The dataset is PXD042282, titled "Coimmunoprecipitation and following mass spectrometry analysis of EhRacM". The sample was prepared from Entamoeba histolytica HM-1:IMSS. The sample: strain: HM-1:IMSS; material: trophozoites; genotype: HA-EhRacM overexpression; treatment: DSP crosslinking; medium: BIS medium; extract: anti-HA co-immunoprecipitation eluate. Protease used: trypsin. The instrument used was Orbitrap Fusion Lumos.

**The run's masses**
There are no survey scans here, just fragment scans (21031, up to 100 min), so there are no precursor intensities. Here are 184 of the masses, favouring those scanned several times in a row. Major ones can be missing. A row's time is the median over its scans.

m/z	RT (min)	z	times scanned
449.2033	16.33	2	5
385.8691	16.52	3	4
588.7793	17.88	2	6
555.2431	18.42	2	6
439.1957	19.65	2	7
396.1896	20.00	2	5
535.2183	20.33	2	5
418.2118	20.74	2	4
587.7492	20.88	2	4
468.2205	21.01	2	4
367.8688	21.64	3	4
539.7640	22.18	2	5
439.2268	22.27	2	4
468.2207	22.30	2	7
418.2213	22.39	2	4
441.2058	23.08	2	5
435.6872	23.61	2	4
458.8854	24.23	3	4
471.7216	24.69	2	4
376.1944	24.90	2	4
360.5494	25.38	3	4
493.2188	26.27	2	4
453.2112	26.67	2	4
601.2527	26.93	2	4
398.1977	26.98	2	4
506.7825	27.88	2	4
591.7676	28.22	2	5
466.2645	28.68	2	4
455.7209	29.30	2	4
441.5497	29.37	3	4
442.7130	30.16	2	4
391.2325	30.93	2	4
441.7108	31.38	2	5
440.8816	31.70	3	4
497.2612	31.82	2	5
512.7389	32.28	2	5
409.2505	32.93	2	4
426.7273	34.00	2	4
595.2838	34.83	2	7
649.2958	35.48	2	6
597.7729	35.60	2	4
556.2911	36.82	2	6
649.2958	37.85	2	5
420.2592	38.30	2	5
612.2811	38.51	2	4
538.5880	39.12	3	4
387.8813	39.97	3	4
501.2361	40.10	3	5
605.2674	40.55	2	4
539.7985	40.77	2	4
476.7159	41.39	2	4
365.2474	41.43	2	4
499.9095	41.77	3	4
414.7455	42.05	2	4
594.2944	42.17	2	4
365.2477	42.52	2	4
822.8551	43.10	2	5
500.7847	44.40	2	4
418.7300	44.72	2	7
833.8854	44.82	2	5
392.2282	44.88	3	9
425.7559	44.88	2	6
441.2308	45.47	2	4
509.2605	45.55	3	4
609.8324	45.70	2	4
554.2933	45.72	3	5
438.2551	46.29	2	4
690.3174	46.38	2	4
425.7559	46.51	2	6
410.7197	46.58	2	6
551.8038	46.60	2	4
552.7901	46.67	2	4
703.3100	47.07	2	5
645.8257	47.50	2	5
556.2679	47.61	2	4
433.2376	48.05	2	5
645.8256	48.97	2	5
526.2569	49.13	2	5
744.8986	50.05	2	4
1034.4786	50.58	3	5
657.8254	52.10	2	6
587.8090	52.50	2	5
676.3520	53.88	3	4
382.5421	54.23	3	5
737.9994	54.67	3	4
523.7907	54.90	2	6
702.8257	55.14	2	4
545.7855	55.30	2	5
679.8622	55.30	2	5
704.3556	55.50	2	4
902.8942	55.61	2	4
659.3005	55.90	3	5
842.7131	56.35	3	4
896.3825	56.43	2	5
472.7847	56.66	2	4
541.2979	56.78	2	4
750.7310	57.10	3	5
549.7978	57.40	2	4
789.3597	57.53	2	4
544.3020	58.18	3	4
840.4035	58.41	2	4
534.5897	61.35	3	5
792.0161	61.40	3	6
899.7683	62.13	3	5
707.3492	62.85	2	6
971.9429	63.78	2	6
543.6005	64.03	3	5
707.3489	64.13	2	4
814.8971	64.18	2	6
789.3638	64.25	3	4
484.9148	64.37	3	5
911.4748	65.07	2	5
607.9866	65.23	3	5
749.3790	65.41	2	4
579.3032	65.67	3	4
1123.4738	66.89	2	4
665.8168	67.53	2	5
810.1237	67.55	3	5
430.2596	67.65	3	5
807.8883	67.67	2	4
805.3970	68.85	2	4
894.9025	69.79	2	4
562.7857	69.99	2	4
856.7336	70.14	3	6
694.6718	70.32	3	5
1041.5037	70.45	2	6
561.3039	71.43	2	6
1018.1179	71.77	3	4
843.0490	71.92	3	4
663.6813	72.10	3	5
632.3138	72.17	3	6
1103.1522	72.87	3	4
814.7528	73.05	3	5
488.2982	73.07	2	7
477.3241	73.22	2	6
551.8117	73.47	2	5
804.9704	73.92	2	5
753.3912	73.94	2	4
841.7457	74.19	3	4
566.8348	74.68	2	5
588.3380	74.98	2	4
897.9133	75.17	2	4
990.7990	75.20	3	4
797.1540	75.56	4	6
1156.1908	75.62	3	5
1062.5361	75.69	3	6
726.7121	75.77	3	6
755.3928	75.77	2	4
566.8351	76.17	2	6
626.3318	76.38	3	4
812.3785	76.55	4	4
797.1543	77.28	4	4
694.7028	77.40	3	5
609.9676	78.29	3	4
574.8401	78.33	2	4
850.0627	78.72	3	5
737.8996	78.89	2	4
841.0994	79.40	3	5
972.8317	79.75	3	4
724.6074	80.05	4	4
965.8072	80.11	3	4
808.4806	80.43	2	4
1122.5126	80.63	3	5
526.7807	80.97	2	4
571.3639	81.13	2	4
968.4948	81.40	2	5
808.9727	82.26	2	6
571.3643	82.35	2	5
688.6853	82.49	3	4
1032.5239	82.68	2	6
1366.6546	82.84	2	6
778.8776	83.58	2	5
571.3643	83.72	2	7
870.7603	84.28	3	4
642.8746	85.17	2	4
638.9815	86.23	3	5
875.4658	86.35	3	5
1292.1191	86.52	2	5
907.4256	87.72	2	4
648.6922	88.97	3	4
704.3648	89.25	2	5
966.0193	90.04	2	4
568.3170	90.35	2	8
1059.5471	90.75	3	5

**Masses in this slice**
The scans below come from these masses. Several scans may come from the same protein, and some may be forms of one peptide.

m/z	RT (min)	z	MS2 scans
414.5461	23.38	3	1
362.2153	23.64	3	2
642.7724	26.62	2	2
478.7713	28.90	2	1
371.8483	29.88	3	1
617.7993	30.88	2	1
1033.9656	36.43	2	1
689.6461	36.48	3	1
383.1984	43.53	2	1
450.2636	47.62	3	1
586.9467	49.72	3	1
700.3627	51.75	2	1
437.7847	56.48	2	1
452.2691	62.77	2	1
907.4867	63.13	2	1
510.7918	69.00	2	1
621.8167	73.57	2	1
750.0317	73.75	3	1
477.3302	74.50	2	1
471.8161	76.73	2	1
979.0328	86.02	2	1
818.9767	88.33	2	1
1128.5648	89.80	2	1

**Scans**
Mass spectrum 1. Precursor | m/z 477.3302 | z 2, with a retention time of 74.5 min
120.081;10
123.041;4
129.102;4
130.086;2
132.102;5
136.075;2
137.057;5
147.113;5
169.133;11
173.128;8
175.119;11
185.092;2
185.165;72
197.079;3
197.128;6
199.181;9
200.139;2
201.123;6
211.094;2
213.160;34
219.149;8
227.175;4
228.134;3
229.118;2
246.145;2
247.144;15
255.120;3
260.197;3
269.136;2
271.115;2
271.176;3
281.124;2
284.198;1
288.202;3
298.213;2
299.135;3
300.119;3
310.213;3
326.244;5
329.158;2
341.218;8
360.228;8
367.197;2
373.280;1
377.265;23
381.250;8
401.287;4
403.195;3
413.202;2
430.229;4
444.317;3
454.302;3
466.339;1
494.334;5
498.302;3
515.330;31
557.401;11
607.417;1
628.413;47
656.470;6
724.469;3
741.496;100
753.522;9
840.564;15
Interpreted peaks:
mz,ion
741.50,y6
185.17,a2
628.41,y5
213.16,b2
515.33,y4
840.56,y7
175.12,y1
199.18,int IL-28
341.22,int ILN
326.24,b3
227.18,int IL
401.29,y3
228.13,int LN
288.20,y2
498.30,y4-17
271.18,y2-17
454.30,int ILNI
724.47,y6-17
200.14,int LN-28
Suggested sequence: LVILNIIR
Confidence in the match: 99%
Probably mixed in: LSPVLAILK (2+, m/z 477.32): y1 147.11, b2 201.12, y2 260.20, y3 373.28, y4 444.32, y5 557.40, y6 656.47, y7 753.52

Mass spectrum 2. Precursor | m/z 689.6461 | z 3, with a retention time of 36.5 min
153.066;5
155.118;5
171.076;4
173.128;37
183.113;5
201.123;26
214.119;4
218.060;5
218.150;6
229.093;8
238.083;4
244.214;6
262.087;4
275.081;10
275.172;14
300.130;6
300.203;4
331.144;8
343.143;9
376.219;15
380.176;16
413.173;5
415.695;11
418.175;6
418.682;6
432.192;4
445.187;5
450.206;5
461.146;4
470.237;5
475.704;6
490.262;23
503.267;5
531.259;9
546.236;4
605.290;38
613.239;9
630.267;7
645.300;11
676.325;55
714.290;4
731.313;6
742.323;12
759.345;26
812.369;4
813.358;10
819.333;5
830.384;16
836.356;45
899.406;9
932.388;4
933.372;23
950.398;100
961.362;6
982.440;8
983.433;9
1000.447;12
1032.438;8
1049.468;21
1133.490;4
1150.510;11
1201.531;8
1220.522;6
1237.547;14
Interpreted peaks:
mz,ion
950.40,y9
676.33,y7
836.36,y8
605.29,y6
173.13,a2
759.35,b7
201.12,b2
933.37,y9-17
490.26,y5
1049.47,y10
830.38,b8
376.22,y4
1237.55,y12
275.17,y3
742.32,b7-17
1000.45,b10-18
645.30,b6
1150.51,y11
275.08,int NC[Carbamidomethyl]
813.36,b8-17
531.26,b5
343.14,b3-18
899.41,b9-18
1032.44,y10-17
331.14,int C[Carbamidomethyl]GL
229.09,int NN
418.68,y8^2
418.18,b4
218.15,y2
475.70,y9^2
1220.52,y12-17
300.13,int NNA
445.19,int C[Carbamidomethyl]GLN
218.06,int C[Carbamidomethyl]G
819.33,y8-17
183.11,b2-18
503.27,a5
1133.49,y11-17
461.15,int NC[Carbamidomethyl]AD
262.09,int TC[Carbamidomethyl]
214.12,int VN
432.19,int TC[Carbamidomethyl]GL
812.37,b8-18
932.39,y9-18
Suggested sequence: VTC[Carbamidomethyl]GLNNASTVNC[Carbamidomethyl]ADNTGAK
Confidence in the match: 99%

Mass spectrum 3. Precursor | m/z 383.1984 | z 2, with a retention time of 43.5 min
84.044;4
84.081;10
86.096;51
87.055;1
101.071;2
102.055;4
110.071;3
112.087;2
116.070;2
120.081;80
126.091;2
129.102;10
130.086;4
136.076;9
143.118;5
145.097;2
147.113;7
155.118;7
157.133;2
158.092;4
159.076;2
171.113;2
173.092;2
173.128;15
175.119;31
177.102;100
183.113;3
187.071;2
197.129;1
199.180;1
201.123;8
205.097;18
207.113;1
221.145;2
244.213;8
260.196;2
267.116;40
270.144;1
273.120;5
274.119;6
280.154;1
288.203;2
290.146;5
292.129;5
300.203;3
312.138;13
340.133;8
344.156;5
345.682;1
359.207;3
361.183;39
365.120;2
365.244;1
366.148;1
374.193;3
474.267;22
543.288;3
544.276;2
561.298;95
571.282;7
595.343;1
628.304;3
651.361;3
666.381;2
Interpreted peaks:
mz,ion
177.10,a2
561.30,y5
120.08,immonium F
86.10,immonium L/I
361.18,y3
175.12,y1
474.27,y4
205.10,b2
173.13,int SL-28
201.12,int SL
274.12,b3-18
292.13,b3
344.16,y3-17
273.12,y2-17
290.15,y2
158.09,y1-17
543.29,y5-18
183.11,int SL-18
374.19,parent-18^2
112.09,immonium R-17
187.07,int AD
544.28,y5-17
159.08,int AD-28
345.68,y6-18^2
Suggested sequence: GFSLADR
Confidence in the match: 99%

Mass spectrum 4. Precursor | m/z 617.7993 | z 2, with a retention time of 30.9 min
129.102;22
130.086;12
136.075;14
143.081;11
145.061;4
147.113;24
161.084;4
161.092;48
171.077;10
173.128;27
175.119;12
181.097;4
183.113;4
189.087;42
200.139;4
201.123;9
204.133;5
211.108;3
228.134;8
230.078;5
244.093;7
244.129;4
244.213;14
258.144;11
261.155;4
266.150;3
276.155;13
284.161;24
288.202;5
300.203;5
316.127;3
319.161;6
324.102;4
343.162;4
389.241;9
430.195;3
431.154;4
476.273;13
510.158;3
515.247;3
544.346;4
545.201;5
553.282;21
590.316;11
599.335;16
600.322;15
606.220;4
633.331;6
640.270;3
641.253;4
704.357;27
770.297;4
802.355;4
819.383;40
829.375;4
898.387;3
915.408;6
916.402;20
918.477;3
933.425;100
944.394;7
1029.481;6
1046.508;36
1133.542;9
Interpreted peaks:
mz,ion
933.43,y8
161.09,a2
189.09,b2
819.38,y7
1046.51,y9
173.13,int SL-28
704.36,y6
147.11,y1
284.16,b3-18
129.10,y1-18
916.40,y8-17
276.16,y2
476.27,y4
130.09,y1-17
258.14,y2-18
590.32,y5
171.08,b2-18
201.12,int SL
389.24,y3
1133.54,y10
228.13,int LN
1029.48,y9-17
915.41,y8-18
230.08,int ND
183.11,int SL-18
343.16,int LND
802.36,y7-17
200.14,int LN-28
431.15,int DNNS
316.13,int NNS
515.25,y9-17^2
430.20,int SLND
Suggested sequence: TSLNDNNSLEK
Confidence in the match: 99%

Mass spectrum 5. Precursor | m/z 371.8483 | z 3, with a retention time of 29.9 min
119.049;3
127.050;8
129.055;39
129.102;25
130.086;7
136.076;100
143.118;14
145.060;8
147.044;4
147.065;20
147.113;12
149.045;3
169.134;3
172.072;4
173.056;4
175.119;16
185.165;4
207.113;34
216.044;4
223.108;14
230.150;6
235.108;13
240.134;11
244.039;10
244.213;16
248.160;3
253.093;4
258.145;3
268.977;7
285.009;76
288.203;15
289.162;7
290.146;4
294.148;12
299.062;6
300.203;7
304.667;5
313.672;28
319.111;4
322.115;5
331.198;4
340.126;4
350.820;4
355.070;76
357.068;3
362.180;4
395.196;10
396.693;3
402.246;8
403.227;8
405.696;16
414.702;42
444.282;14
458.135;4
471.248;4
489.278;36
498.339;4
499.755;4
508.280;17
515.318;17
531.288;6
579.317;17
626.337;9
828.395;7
Interpreted peaks:
mz,ion
414.70,y7^2
489.28,y4
313.67,y5^2
405.70,y7-18^2
175.12,y1
626.34,y5
145.06,a2
402.25,y3
828.40,y7
289.16,y2
322.12,int SDH-18
304.67,y5-18^2
173.06,b2
499.76,y9^2
471.25,y8^2
340.13,int SDH
362.18,y6-18^2
258.15,a3
Suggested sequence: DGISDHSLNR
Confidence in the match: 99%

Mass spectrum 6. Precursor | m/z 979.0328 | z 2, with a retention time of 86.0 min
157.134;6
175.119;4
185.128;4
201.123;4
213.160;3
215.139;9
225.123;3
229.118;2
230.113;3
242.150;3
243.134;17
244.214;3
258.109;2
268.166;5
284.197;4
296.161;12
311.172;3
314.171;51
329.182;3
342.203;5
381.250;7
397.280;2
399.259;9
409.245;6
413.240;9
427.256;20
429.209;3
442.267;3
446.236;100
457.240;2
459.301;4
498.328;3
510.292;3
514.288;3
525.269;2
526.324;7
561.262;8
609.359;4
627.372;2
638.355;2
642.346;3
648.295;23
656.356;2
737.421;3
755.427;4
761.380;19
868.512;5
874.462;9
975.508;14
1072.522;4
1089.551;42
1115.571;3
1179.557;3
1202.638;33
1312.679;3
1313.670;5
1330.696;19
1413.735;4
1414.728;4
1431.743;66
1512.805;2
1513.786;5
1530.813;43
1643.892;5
Interpreted peaks:
mz,ion
446.24,y4
1431.74,y13
314.17,b3
1530.81,y14
1089.55,y10
1202.64,y11
648.30,y6
427.26,b4
1330.70,y12
761.38,y7
243.13,b2
975.51,y9
296.16,b3-18
874.46,y8
399.26,a4
215.14,a2
561.26,y5
526.32,b5
157.13,int LA-28
409.25,b4-18
1313.67,y12-17
1513.79,y14-17
1643.89,y15
868.51,b8
185.13,int LA
609.36,b6-18
1414.73,y13-17
1072.52,y10-17
175.12,y1
284.20,int AIV
1413.74,y13-18
755.43,b7
201.12,int VT
230.11,int TQ
329.18,int VTQ
311.17,int VTQ-18
1312.68,y12-18
213.16,int IV
498.33,a5
242.15,int QL
442.27,int IVTQ
429.21,y4-17
225.12,b2-18
737.42,b7-18
627.37,b6
457.24,int TQLN
397.28,int LAIV
1512.81,y14-18
Suggested sequence: ELAIVTQLNTLISDPSSR
Confidence in the match: 99%

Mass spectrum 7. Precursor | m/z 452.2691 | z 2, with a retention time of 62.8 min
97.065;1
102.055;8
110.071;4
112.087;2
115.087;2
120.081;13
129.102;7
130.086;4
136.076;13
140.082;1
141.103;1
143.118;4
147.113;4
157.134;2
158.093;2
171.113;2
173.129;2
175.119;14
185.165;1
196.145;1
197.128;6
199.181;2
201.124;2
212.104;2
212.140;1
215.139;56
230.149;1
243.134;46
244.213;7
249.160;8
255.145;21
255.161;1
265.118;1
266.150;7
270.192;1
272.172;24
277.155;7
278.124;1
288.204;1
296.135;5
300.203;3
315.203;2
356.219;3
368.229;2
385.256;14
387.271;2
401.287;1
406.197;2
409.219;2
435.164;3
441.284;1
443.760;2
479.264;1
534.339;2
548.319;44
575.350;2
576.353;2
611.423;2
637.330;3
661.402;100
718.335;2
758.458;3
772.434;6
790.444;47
Interpreted peaks:
mz,ion
661.40,y5
215.14,a2
790.44,y6
243.13,b2
548.32,y4
272.17,y2
255.15,y2-17
175.12,y1
385.26,y3
136.08,immonium Y
102.06,immonium E
249.16,int LY-28
277.16,int LY
266.15,y4-17^2
772.43,y6-18
356.22,b3
406.20,int ELY
368.23,y3-17
158.09,y1-17
443.76,parent-17^2
112.09,immonium R-17
Suggested sequence: IELYIPR
Confidence in the match: 99%

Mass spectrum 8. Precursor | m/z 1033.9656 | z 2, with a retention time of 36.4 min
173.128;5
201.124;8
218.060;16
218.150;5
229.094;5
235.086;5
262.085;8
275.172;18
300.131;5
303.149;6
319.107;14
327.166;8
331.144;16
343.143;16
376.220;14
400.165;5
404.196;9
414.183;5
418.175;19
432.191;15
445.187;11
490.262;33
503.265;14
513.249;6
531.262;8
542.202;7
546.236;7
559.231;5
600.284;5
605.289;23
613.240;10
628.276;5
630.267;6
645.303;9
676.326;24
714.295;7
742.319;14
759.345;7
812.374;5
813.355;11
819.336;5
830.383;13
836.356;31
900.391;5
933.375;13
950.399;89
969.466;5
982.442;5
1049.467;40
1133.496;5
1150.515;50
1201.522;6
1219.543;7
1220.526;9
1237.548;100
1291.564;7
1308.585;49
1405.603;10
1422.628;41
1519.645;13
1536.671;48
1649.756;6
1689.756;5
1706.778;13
The same neutral mass as scan 2, in a different charge state and at about the same time. The peaks in common include that scan's y5, y6, y7, y8, y9, y10, y11 and y12.
Interpreted peaks:
mz,ion
1237.55,y12
950.40,y9
1150.52,y11
1308.59,y13
1536.67,y15
1422.63,y14
1049.47,y10
490.26,y5
836.36,y8
676.33,y7
605.29,y6
418.18,b4
275.17,y3
331.14,int C[Carbamidomethyl]GL
218.06,int C[Carbamidomethyl]G
343.14,b3-18
432.19,int TC[Carbamidomethyl]GL
376.22,y4
503.27,a5
319.11,int TC[Carbamidomethyl]G
742.32,b7-17
1706.78,y17
933.38,y9-17
1519.65,y15-17
830.38,b8
813.36,b8-17
445.19,int C[Carbamidomethyl]GLN
1405.60,y14-17
645.30,b6
1220.53,y12-17
531.26,b5
201.12,b2
262.09,int TC[Carbamidomethyl]
759.35,b7
1291.56,y13-17
1219.54,y12-18
513.25,b5-18
1649.76,y16
218.15,y2
173.13,a2
229.09,int NN
819.34,y8-17
1689.76,y17-17
628.28,b6-17
1133.50,y11-17
812.37,b8-18
400.17,b4-18
900.39,b9-17
300.13,int NNA
Suggested sequence: VTC[Carbamidomethyl]GLNNASTVNC[Carbamidomethyl]ADNTGAK
Confidence in the match: 99%

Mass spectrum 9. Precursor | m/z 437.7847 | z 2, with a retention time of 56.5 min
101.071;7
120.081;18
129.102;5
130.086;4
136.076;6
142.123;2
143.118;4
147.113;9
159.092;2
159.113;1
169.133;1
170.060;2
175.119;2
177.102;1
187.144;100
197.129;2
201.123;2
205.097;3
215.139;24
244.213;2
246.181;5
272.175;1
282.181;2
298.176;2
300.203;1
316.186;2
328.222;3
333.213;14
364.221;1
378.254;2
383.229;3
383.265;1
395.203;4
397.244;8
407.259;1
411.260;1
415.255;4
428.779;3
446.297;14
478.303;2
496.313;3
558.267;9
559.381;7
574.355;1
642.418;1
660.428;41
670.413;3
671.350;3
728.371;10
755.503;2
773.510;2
Interpreted peaks:
mz,ion
187.14,a2
660.43,y6
215.14,b2
446.30,y4
333.21,y3
147.11,y1
559.38,y5
246.18,y2
129.10,y1-18
130.09,y1-17
415.26,int TIIS
328.22,int LTI
428.78,parent-18^2
773.51,y7
298.18,b3-18
378.25,y7-18^2
201.12,int IS
316.19,b3
197.13,b2-18
755.50,y7-18
411.26,b4-18
642.42,y6-18
Suggested sequence: TLTIISVK
Confidence in the match: 99%
Probably mixed in: FGLYGYR (2+, m/z 438.22): y1 175.12, b2 205.10, y3 395.20, y4 558.27, y5 671.35, y6 728.37

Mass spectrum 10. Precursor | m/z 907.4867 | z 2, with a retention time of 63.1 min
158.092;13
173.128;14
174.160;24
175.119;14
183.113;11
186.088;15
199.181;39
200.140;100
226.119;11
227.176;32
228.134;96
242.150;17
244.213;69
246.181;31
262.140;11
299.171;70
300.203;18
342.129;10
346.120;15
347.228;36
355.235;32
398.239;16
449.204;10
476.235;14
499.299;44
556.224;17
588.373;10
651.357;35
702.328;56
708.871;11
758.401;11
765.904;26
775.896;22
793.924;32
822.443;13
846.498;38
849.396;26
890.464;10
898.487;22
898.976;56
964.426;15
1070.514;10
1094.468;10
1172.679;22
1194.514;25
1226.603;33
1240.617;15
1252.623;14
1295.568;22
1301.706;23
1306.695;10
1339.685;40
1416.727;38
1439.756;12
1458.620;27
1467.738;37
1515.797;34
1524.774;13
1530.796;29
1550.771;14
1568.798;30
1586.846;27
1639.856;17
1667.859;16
Interpreted peaks:
mz,ion
200.14,a2
228.13,b2
299.17,b3
898.98,parent-17^2
1339.69,b12
1416.73,y12
1467.74,b13
347.23,y3
651.36,y11^2
1515.80,y13
1226.60,b11
793.92,y14^2
246.18,y2
1568.80,b14
1586.85,y14
1301.71,y11
775.90,b14-18^2
898.49,parent-18^2
1639.86,a15
242.15,int LQ
1667.86,b15
398.24,b4
1550.77,b14-18
1439.76,a13
758.40,y13^2
708.87,y12^2
588.37,y5
Suggested sequence: NLAVDEGLREELQTVK
Confidence in the match: 99%

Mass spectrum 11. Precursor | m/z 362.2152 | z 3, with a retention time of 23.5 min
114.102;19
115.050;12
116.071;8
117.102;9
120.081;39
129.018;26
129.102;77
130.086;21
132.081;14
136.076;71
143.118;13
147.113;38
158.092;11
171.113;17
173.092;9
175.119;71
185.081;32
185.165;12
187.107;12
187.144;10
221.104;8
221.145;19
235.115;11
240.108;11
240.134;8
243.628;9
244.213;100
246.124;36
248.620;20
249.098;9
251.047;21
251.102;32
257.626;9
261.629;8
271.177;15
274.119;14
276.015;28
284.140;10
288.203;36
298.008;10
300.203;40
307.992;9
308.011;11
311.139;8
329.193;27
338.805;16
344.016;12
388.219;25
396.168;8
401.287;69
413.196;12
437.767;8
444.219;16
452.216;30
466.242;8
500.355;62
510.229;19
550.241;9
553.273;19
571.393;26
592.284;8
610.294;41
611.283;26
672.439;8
Interpreted peaks:
mz,ion
175.12,y1
401.29,y3
500.36,y4
288.20,y2
571.39,y5
248.62,b4-18^2
271.18,y2-17
413.20,b3
158.09,y1-17
284.14,b5-18^2
257.63,b4^2
672.44,y6
396.17,b3-17
Suggested sequence: KM[Oxidation]HTAVIIR
Confidence in the match: 99%

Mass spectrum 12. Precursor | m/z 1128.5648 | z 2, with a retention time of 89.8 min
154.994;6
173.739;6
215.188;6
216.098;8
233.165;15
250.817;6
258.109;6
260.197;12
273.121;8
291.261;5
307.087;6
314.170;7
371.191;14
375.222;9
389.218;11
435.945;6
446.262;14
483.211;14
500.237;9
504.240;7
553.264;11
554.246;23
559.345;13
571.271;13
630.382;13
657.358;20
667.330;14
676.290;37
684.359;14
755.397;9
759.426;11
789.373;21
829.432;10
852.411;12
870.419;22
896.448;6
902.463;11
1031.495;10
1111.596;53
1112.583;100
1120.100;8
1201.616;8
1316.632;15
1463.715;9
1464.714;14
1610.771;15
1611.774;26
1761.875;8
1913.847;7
Interpreted peaks:
mz,ion
676.29,y6
1611.77,y14 13C
789.37,y7
1610.77,y14
1316.63,y12
233.17,a2
1464.71,y13 13C
389.22,b3
902.46,y8
1031.50,y9
1463.72,y13
1201.62,y11
273.12,int QSG
504.24,y4
Suggested sequence: FIQSGIFFDAVELIGDQNDK
Confidence in the match: 99%

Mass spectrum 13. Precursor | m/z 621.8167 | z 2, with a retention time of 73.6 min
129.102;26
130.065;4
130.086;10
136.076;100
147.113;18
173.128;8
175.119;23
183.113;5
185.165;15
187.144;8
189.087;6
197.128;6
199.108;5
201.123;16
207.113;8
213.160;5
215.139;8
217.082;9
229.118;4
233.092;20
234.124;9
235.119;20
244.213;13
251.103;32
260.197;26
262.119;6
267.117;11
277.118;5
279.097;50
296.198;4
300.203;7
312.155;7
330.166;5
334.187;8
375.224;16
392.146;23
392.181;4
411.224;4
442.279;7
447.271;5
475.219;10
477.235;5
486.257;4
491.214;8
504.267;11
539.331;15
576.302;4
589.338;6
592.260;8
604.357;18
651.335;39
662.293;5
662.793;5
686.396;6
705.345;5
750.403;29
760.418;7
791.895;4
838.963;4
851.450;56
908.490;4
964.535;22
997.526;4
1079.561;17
Interpreted peaks:
mz,ion
136.08,immonium Y
851.45,y7
279.10,b2
651.34,y5
251.10,a2
750.40,y6
129.10,y1-18
260.20,y2
392.15,int FED
964.54,y8
147.11,y1
1079.56,y9
375.22,y3
201.12,int TV
504.27,y4
130.09,y1-17
475.22,b4-18
215.14,int IT
491.21,int VFED
173.13,int TV-28
187.14,int IT-28
312.16,int DIT-18
197.13,int IT-18
330.17,int DIT
477.24,int TVFE
277.12,int FE
183.11,int TV-18
486.26,y4-18
229.12,int DI
392.18,b3
Suggested sequence: YDITVFEDLK
Confidence in the match: 99%

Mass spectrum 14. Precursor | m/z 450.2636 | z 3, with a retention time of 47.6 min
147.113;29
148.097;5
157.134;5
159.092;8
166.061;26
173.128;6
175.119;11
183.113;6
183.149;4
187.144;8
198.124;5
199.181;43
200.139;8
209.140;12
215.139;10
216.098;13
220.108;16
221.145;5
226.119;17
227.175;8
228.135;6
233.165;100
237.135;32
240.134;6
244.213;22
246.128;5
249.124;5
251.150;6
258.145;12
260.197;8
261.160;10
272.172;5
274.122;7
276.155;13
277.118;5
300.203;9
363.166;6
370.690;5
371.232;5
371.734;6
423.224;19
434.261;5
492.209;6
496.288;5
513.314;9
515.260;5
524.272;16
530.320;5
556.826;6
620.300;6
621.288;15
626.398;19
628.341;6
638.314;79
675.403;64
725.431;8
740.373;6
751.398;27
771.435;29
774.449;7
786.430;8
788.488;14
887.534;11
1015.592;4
Interpreted peaks:
mz,ion
237.14,b2
147.11,y1
209.14,a2
887.53,y7
260.20,y2
187.14,y3^2
774.45,y6
556.83,y9^2
1015.59,y8
Suggested sequence: VHPQLYTHLLK
Confidence in the match: 90%
Probably mixed in: FINTFEK (2+, m/z 449.74): b2 261.16, y2 276.16, y3 423.22, y4 524.27, y5 638.31, y6 751.40

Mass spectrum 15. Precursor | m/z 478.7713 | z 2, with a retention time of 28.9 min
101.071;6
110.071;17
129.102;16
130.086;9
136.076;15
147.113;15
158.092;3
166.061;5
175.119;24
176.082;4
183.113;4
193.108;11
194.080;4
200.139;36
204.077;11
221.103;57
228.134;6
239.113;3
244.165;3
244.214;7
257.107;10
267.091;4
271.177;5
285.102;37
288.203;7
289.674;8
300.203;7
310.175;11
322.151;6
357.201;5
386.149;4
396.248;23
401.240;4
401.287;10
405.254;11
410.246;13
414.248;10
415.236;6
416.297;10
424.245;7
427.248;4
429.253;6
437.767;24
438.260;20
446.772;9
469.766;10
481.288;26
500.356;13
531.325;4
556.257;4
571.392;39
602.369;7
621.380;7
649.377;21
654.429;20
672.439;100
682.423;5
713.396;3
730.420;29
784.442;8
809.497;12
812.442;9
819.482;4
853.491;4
Compared with scan 11, the neutral mass is about 128.10 Da lighter. Shared peaks include that scan's y1, y2, y3, y4, y5 and y6. Moved by the same mass: that scan's b3 to 285.10 (b2 here).
Interpreted peaks:
mz,ion
672.44,y6
221.10,b2-64
571.39,y5
285.10,b2
175.12,y1
396.25,y7-18^2
654.43,y6-18
110.07,immonium H
500.36,y4
809.50,y7
405.25,y7^2
257.11,a2
401.29,y3
469.77,parent-18^2
446.77,parent-64^2
288.20,y2
322.15,b3-64
271.18,y2-17
267.09,b2-18
386.15,b3
556.26,b5
158.09,y1-17
239.11,int HT
Suggested sequence: M[Oxidation]HTAVIIR
Confidence in the match: 99%

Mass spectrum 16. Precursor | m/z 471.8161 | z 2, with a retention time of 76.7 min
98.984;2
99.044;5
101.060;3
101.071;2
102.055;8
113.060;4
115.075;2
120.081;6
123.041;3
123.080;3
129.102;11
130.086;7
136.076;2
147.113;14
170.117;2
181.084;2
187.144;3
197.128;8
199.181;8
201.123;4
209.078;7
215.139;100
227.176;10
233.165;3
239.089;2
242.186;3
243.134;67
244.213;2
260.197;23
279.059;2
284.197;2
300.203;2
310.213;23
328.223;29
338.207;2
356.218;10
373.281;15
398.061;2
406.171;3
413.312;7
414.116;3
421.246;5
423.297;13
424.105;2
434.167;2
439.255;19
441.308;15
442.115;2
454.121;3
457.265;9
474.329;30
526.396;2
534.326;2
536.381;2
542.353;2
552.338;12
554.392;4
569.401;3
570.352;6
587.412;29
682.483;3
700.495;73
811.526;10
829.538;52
Interpreted peaks:
mz,ion
215.14,a2
700.50,y6
243.13,b2
829.54,y7
474.33,y4
328.22,a3
587.41,y5
260.20,y2
373.28,y3
441.31,int ILTL
147.11,y1
552.34,b5-18
129.10,y1-18
356.22,b3
227.18,int IL
811.53,y7-18
457.27,int EILT
199.18,int IL-28
102.06,immonium E
130.09,y1-17
570.35,b5
682.48,y6-18
242.19,y2-18
569.40,y5-18
542.35,a5
338.21,b3-18
Suggested sequence: IEILTLLK
Confidence in the match: 99%

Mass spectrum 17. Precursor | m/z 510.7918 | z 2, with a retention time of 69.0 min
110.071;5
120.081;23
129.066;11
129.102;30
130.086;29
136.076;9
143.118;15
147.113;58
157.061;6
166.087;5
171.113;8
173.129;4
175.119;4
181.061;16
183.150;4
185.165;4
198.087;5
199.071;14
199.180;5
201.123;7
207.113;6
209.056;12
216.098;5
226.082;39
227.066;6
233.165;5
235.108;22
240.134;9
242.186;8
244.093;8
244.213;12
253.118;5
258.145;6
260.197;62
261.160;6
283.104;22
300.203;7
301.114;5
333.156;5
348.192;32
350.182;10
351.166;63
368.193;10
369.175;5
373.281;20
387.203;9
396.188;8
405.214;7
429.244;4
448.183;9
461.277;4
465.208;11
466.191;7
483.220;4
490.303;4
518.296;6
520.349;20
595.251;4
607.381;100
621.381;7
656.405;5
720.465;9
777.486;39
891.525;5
Interpreted peaks:
mz,ion
607.38,y5
260.20,y2
147.11,y1
226.08,b2-18
777.49,y7
348.19,int LSF
129.10,y1-18
130.09,y1-17
120.08,immonium F
235.11,int SF
283.10,b3-18
373.28,y3
520.35,y4
143.12,int GL-28
720.47,y6
240.13,int GLS-18
242.19,y2-18
396.19,b4-18
171.11,int GL
244.09,b2
405.21,int GLSF
201.12,int LS
261.16,int FI
207.11,int SF-28
258.15,int GLS
227.07,b2-17
233.17,int FI-28
891.53,y8
301.11,b3
216.10,a2
461.28,int LSFI
173.13,int LS-28
483.22,b5-18
Suggested sequence: ENGLSFILK
Confidence in the match: 99%

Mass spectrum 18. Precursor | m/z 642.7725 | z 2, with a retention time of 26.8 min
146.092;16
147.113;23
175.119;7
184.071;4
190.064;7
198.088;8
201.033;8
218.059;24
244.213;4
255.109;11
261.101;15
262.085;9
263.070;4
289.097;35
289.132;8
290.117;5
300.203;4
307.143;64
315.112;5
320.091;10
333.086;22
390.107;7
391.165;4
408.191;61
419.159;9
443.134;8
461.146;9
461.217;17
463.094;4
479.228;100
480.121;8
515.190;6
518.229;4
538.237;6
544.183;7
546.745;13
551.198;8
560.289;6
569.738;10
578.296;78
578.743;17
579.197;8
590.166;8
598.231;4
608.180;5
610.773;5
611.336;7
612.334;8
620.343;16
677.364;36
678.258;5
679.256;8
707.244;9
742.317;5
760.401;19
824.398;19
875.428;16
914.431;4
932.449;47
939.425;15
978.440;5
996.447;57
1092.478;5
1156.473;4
Interpreted peaks:
mz,ion
479.23,y4
578.30,y5
307.14,y2
408.19,y3
996.45,y9
932.45,y9-64
677.36,y6
289.10,b3
218.06,int GC[Carbamidomethyl]
147.11,y1
333.09,int C[Carbamidomethyl]GD
760.40,y7-64
824.40,y7
461.22,y4-18
578.74,y10^2
875.43,y8-64
261.10,a3
939.43,y8
546.75,y10-64^2
569.74,y10-18^2
320.09,int GDM[Oxidation]
262.09,int TC[Carbamidomethyl]
461.15,b5
419.16,int GDM[Oxidation]V
707.24,b7
443.13,b5-18
289.13,y2-18
480.12,int C[Carbamidomethyl]GDM[Oxidation]
679.26,a7
590.17,b6-18
390.11,int GC[Carbamidomethyl]GD
190.06,int GC[Carbamidomethyl]-28
544.18,b6-64
560.29,y5-18
610.77,parent-64^2
978.44,y9-18
290.12,y2-17
1092.48,y10-64
608.18,b6
742.32,b8-64
263.07,int DM[Oxidation]
391.17,y3-17
1156.47,y10
Suggested sequence: AGC[Carbamidomethyl]GDM[Oxidation]VVATC[Carbamidomethyl]K
Confidence in the match: 99%

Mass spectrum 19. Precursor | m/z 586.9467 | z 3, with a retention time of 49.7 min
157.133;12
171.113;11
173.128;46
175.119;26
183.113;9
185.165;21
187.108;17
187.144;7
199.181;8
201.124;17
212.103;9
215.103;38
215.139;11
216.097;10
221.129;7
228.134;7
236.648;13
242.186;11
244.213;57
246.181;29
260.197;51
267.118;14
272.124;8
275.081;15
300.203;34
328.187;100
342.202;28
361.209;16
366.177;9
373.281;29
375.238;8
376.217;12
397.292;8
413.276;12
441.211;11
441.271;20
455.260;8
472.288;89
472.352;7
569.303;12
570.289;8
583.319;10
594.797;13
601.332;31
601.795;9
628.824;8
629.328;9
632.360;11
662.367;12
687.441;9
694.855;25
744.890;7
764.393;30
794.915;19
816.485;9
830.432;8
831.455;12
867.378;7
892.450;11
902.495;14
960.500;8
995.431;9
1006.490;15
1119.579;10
Interpreted peaks:
mz,ion
472.29,y4
601.33,y5
764.39,y6
175.12,y1
1006.49,y8
275.08,b2
236.65,y4^2
892.45,y7
1119.58,y9
583.32,y5-18
995.43,b8
629.33,y10^2 13C
366.18,int VEH
628.82,y10^2
375.24,y3
455.26,y4-17
867.38,b7
228.13,y4-17^2
Suggested sequence: NC[Carbamidomethyl]VEHLNQYEPSLR
Confidence in the match: 99%

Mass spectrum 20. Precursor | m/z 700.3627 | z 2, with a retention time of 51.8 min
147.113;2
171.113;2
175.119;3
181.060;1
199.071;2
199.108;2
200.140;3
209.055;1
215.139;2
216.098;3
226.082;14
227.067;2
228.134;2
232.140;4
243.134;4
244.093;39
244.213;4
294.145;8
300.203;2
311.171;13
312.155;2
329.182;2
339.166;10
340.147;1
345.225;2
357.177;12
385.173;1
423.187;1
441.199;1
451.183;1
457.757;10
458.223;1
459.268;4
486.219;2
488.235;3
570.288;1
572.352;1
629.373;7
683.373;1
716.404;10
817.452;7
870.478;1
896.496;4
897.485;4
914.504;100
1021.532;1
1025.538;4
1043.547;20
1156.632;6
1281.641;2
Interpreted peaks:
mz,ion
914.50,y9
244.09,b2
1043.55,y10
226.08,b2-18
357.18,b3
716.40,y7
457.76,y9^2
339.17,b3-18
817.45,y8
629.37,y6
1156.63,y11
1025.54,y10-18
459.27,y4
243.13,int IE
896.50,y9-18
232.14,y2
897.49,y9-17
216.10,a2
175.12,y1
200.14,int NI-28
215.14,int IE-28
171.11,int GI
486.22,b4
199.11,int PT
227.07,b2-17
329.18,a3
345.23,y3
228.13,int NI
340.15,b3-17
572.35,y5
570.29,int PTSGIN
458.22,a4
Suggested sequence: ENIEPTSGINIGR
Confidence in the match: 99%

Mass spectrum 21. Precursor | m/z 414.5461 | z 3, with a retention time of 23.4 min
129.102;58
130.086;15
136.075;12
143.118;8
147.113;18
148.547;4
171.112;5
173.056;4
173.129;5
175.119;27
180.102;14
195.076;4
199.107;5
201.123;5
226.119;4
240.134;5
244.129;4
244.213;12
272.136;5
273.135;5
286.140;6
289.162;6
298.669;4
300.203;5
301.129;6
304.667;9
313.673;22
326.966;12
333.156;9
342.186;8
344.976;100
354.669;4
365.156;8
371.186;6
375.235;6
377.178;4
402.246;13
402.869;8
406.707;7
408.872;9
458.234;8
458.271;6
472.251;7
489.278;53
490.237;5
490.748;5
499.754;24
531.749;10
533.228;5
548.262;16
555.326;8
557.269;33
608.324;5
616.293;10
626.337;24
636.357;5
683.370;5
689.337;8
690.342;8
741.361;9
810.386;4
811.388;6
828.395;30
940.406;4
Compared with scan 5, the neutral mass is about 128.09 Da heavier. Recurring here: scan 5's y1, y2, y3, y4, y5, y5^2, y7 and y9^2.
Interpreted peaks:
mz,ion
489.28,y4
557.27,y10^2
828.40,y7
175.12,y1
499.75,y9^2
626.34,y5
313.67,y5^2
548.26,y10-18^2
402.25,y3
616.29,b6
304.67,y5-18^2
408.87,parent-17^3
741.36,y6
143.12,int GI-28
472.25,y4-17
286.14,int DGI
371.19,y6^2
289.16,y2
490.75,y9-18^2
173.13,int IS-28
272.14,y2-17
201.12,int IS
171.11,int GI
199.11,b4-17^2
608.32,y5-18
810.39,y7-18
244.13,b2
226.12,b2-18
377.18,b7^2
173.06,int DG
Suggested sequence: KDGISDHSLNR
Confidence in the match: 99%

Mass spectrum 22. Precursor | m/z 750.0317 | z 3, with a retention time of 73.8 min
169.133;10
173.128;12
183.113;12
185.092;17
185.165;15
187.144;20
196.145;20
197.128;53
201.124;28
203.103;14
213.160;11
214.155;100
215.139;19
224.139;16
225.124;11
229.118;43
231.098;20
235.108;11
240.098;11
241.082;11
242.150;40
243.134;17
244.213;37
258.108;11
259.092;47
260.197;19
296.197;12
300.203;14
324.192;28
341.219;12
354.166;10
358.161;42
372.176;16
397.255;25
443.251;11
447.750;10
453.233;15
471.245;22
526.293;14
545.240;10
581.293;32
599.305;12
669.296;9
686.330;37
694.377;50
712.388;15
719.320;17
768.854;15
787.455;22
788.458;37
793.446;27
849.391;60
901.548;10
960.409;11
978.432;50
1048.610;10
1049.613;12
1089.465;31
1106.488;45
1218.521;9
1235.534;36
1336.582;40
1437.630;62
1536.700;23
Interpreted peaks:
mz,ion
214.16,a2
1437.63,y11
849.39,y6
978.43,y7
694.38,b6-18
259.09,int EE
1106.49,y8
229.12,int VE
358.16,int VEE
1336.58,y10
242.15,b2
686.33,y5
1235.53,y9
581.29,b5-18
1089.47,y8-17
201.12,int VT
324.19,b3-17
793.45,b7-18
397.26,y3
1536.70,y12
471.25,int IVEE
231.10,int TE
215.14,int EI-28
260.20,y2
243.13,int EI
185.09,int TT-18
719.32,y11^2
372.18,int EEI
224.14,b2-18
712.39,b6
768.85,y12^2
453.23,b4-17
185.17,int IV-28
526.29,y4
203.10,int TT
173.13,int VT-28
599.31,b5
183.11,int VT-18
341.22,b3
258.11,int EQ
240.10,int EQ-18
213.16,int IV
241.08,int EE-18
443.25,int EIVT
225.12,b2-17
354.17,int EEI-18
545.24,y8-17^2
669.30,y5-17
Suggested sequence: QIVEEIVTTEQEYC[Carbamidomethyl]EHLK
Confidence in the match: 99%

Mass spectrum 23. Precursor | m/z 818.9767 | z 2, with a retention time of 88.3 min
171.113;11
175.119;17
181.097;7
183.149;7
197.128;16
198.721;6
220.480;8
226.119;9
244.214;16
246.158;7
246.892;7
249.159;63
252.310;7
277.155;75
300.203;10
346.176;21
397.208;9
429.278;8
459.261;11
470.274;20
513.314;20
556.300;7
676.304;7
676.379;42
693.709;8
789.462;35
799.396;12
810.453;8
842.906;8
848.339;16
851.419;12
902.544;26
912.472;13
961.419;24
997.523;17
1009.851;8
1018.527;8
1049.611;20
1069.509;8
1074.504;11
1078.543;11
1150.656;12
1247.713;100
Interpreted peaks:
mz,ion
1247.71,y10
277.16,b2
249.16,a2
676.38,y5
789.46,y6
902.54,y7
346.18,int PTF
1049.61,y8
513.31,y4
175.12,y1
1150.66,y9
459.26,int IPTF
Suggested sequence: IYIPTFLIYPIQR
Confidence in the match: 99%

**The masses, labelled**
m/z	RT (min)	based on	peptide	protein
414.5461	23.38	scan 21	KDGISDHSLNR	40S ribosomal protein S21 (C4LWW3)
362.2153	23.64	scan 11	KM[Oxidation]HTAVIIR	60S ribosomal protein L23, putative (C4LVB0)
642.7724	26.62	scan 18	AGC[Carbamidomethyl]GDM[Oxidation]VVATC[Carbamidomethyl]K	60S ribosomal protein L23, putative (C4LVB0)
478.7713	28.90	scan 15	M[Oxidation]HTAVIIR	60S ribosomal protein L23, putative (C4LVB0)
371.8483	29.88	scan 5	DGISDHSLNR	40S ribosomal protein S21 (C4LWW3)
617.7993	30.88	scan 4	TSLNDNNSLEK	DH domain-containing protein (C4M2E2)
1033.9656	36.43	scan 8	VTC[Carbamidomethyl]GLNNASTVNC[Carbamidomethyl]ADNTGAK	60S ribosomal protein L23, putative (C4LVB0)
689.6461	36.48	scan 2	VTC[Carbamidomethyl]GLNNASTVNC[Carbamidomethyl]ADNTGAK	60S ribosomal protein L23, putative (C4LVB0)
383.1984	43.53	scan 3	GFSLADR	DH domain-containing protein (C4M2E2)
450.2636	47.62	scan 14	VHPQLYTHLLK	DH domain-containing protein (C4M2E2)
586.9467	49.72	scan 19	NC[Carbamidomethyl]VEHLNQYEPSLR	DH domain-containing protein (C4M2E2)
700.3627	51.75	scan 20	ENIEPTSGINIGR	DH domain-containing protein (C4M2E2)
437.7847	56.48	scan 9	TLTIISVK	60S ribosomal protein L23, putative (C4LVB0)
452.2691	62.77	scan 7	IELYIPR	40S ribosomal protein S21 (C4LWW3)
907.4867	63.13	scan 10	NLAVDEGLREELQTVK	DH domain-containing protein (C4M2E2)
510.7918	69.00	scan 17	ENGLSFILK	DH domain-containing protein (C4M2E2)
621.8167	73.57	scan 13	YDITVFEDLK	DH domain-containing protein (C4M2E2)
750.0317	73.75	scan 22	QIVEEIVTTEQEYC[Carbamidomethyl]EHLK	DH domain-containing protein (C4M2E2)
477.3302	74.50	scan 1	LVILNIIR	DH domain-containing protein (C4M2E2)
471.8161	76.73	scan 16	IEILTLLK	DH domain-containing protein (C4M2E2)
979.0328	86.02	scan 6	ELAIVTQLNTLISDPSSR	DH domain-containing protein (C4M2E2)
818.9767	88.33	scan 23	IYIPTFLIYPIQR	DH domain-containing protein (C4M2E2)
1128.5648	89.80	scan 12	FIQSGIFFDAVELIGDQNDK	DH domain-containing protein (C4M2E2)

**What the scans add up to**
- Scans 1, 3, 4, 6, 10, 12, 13, 14, 16, 17, 19, 20, 22 and 23: 14 peptides of DH domain-containing protein (EHI_158230, C4M2E2). These scans cover residues 18-44, 58-68, 100-109, 266-285, 312-318, 321-358, 365-375, 378-398, 418-435 and 542-554 of its 738 residues.
- Scans 2, 8, 9, 11, 15 and 18: 5 peptides of 60S ribosomal protein L23, putative (EHI_051710, C4LVB0). These scans cover residues 16-43, 55-66 and 75-83 of its 140 residues.
- Scans 5, 7 and 21: 3 peptides of 40S ribosomal protein S21 (EHI_126870, C4LWW3). These scans cover residues 7-13 and 58-68 of its 86 residues.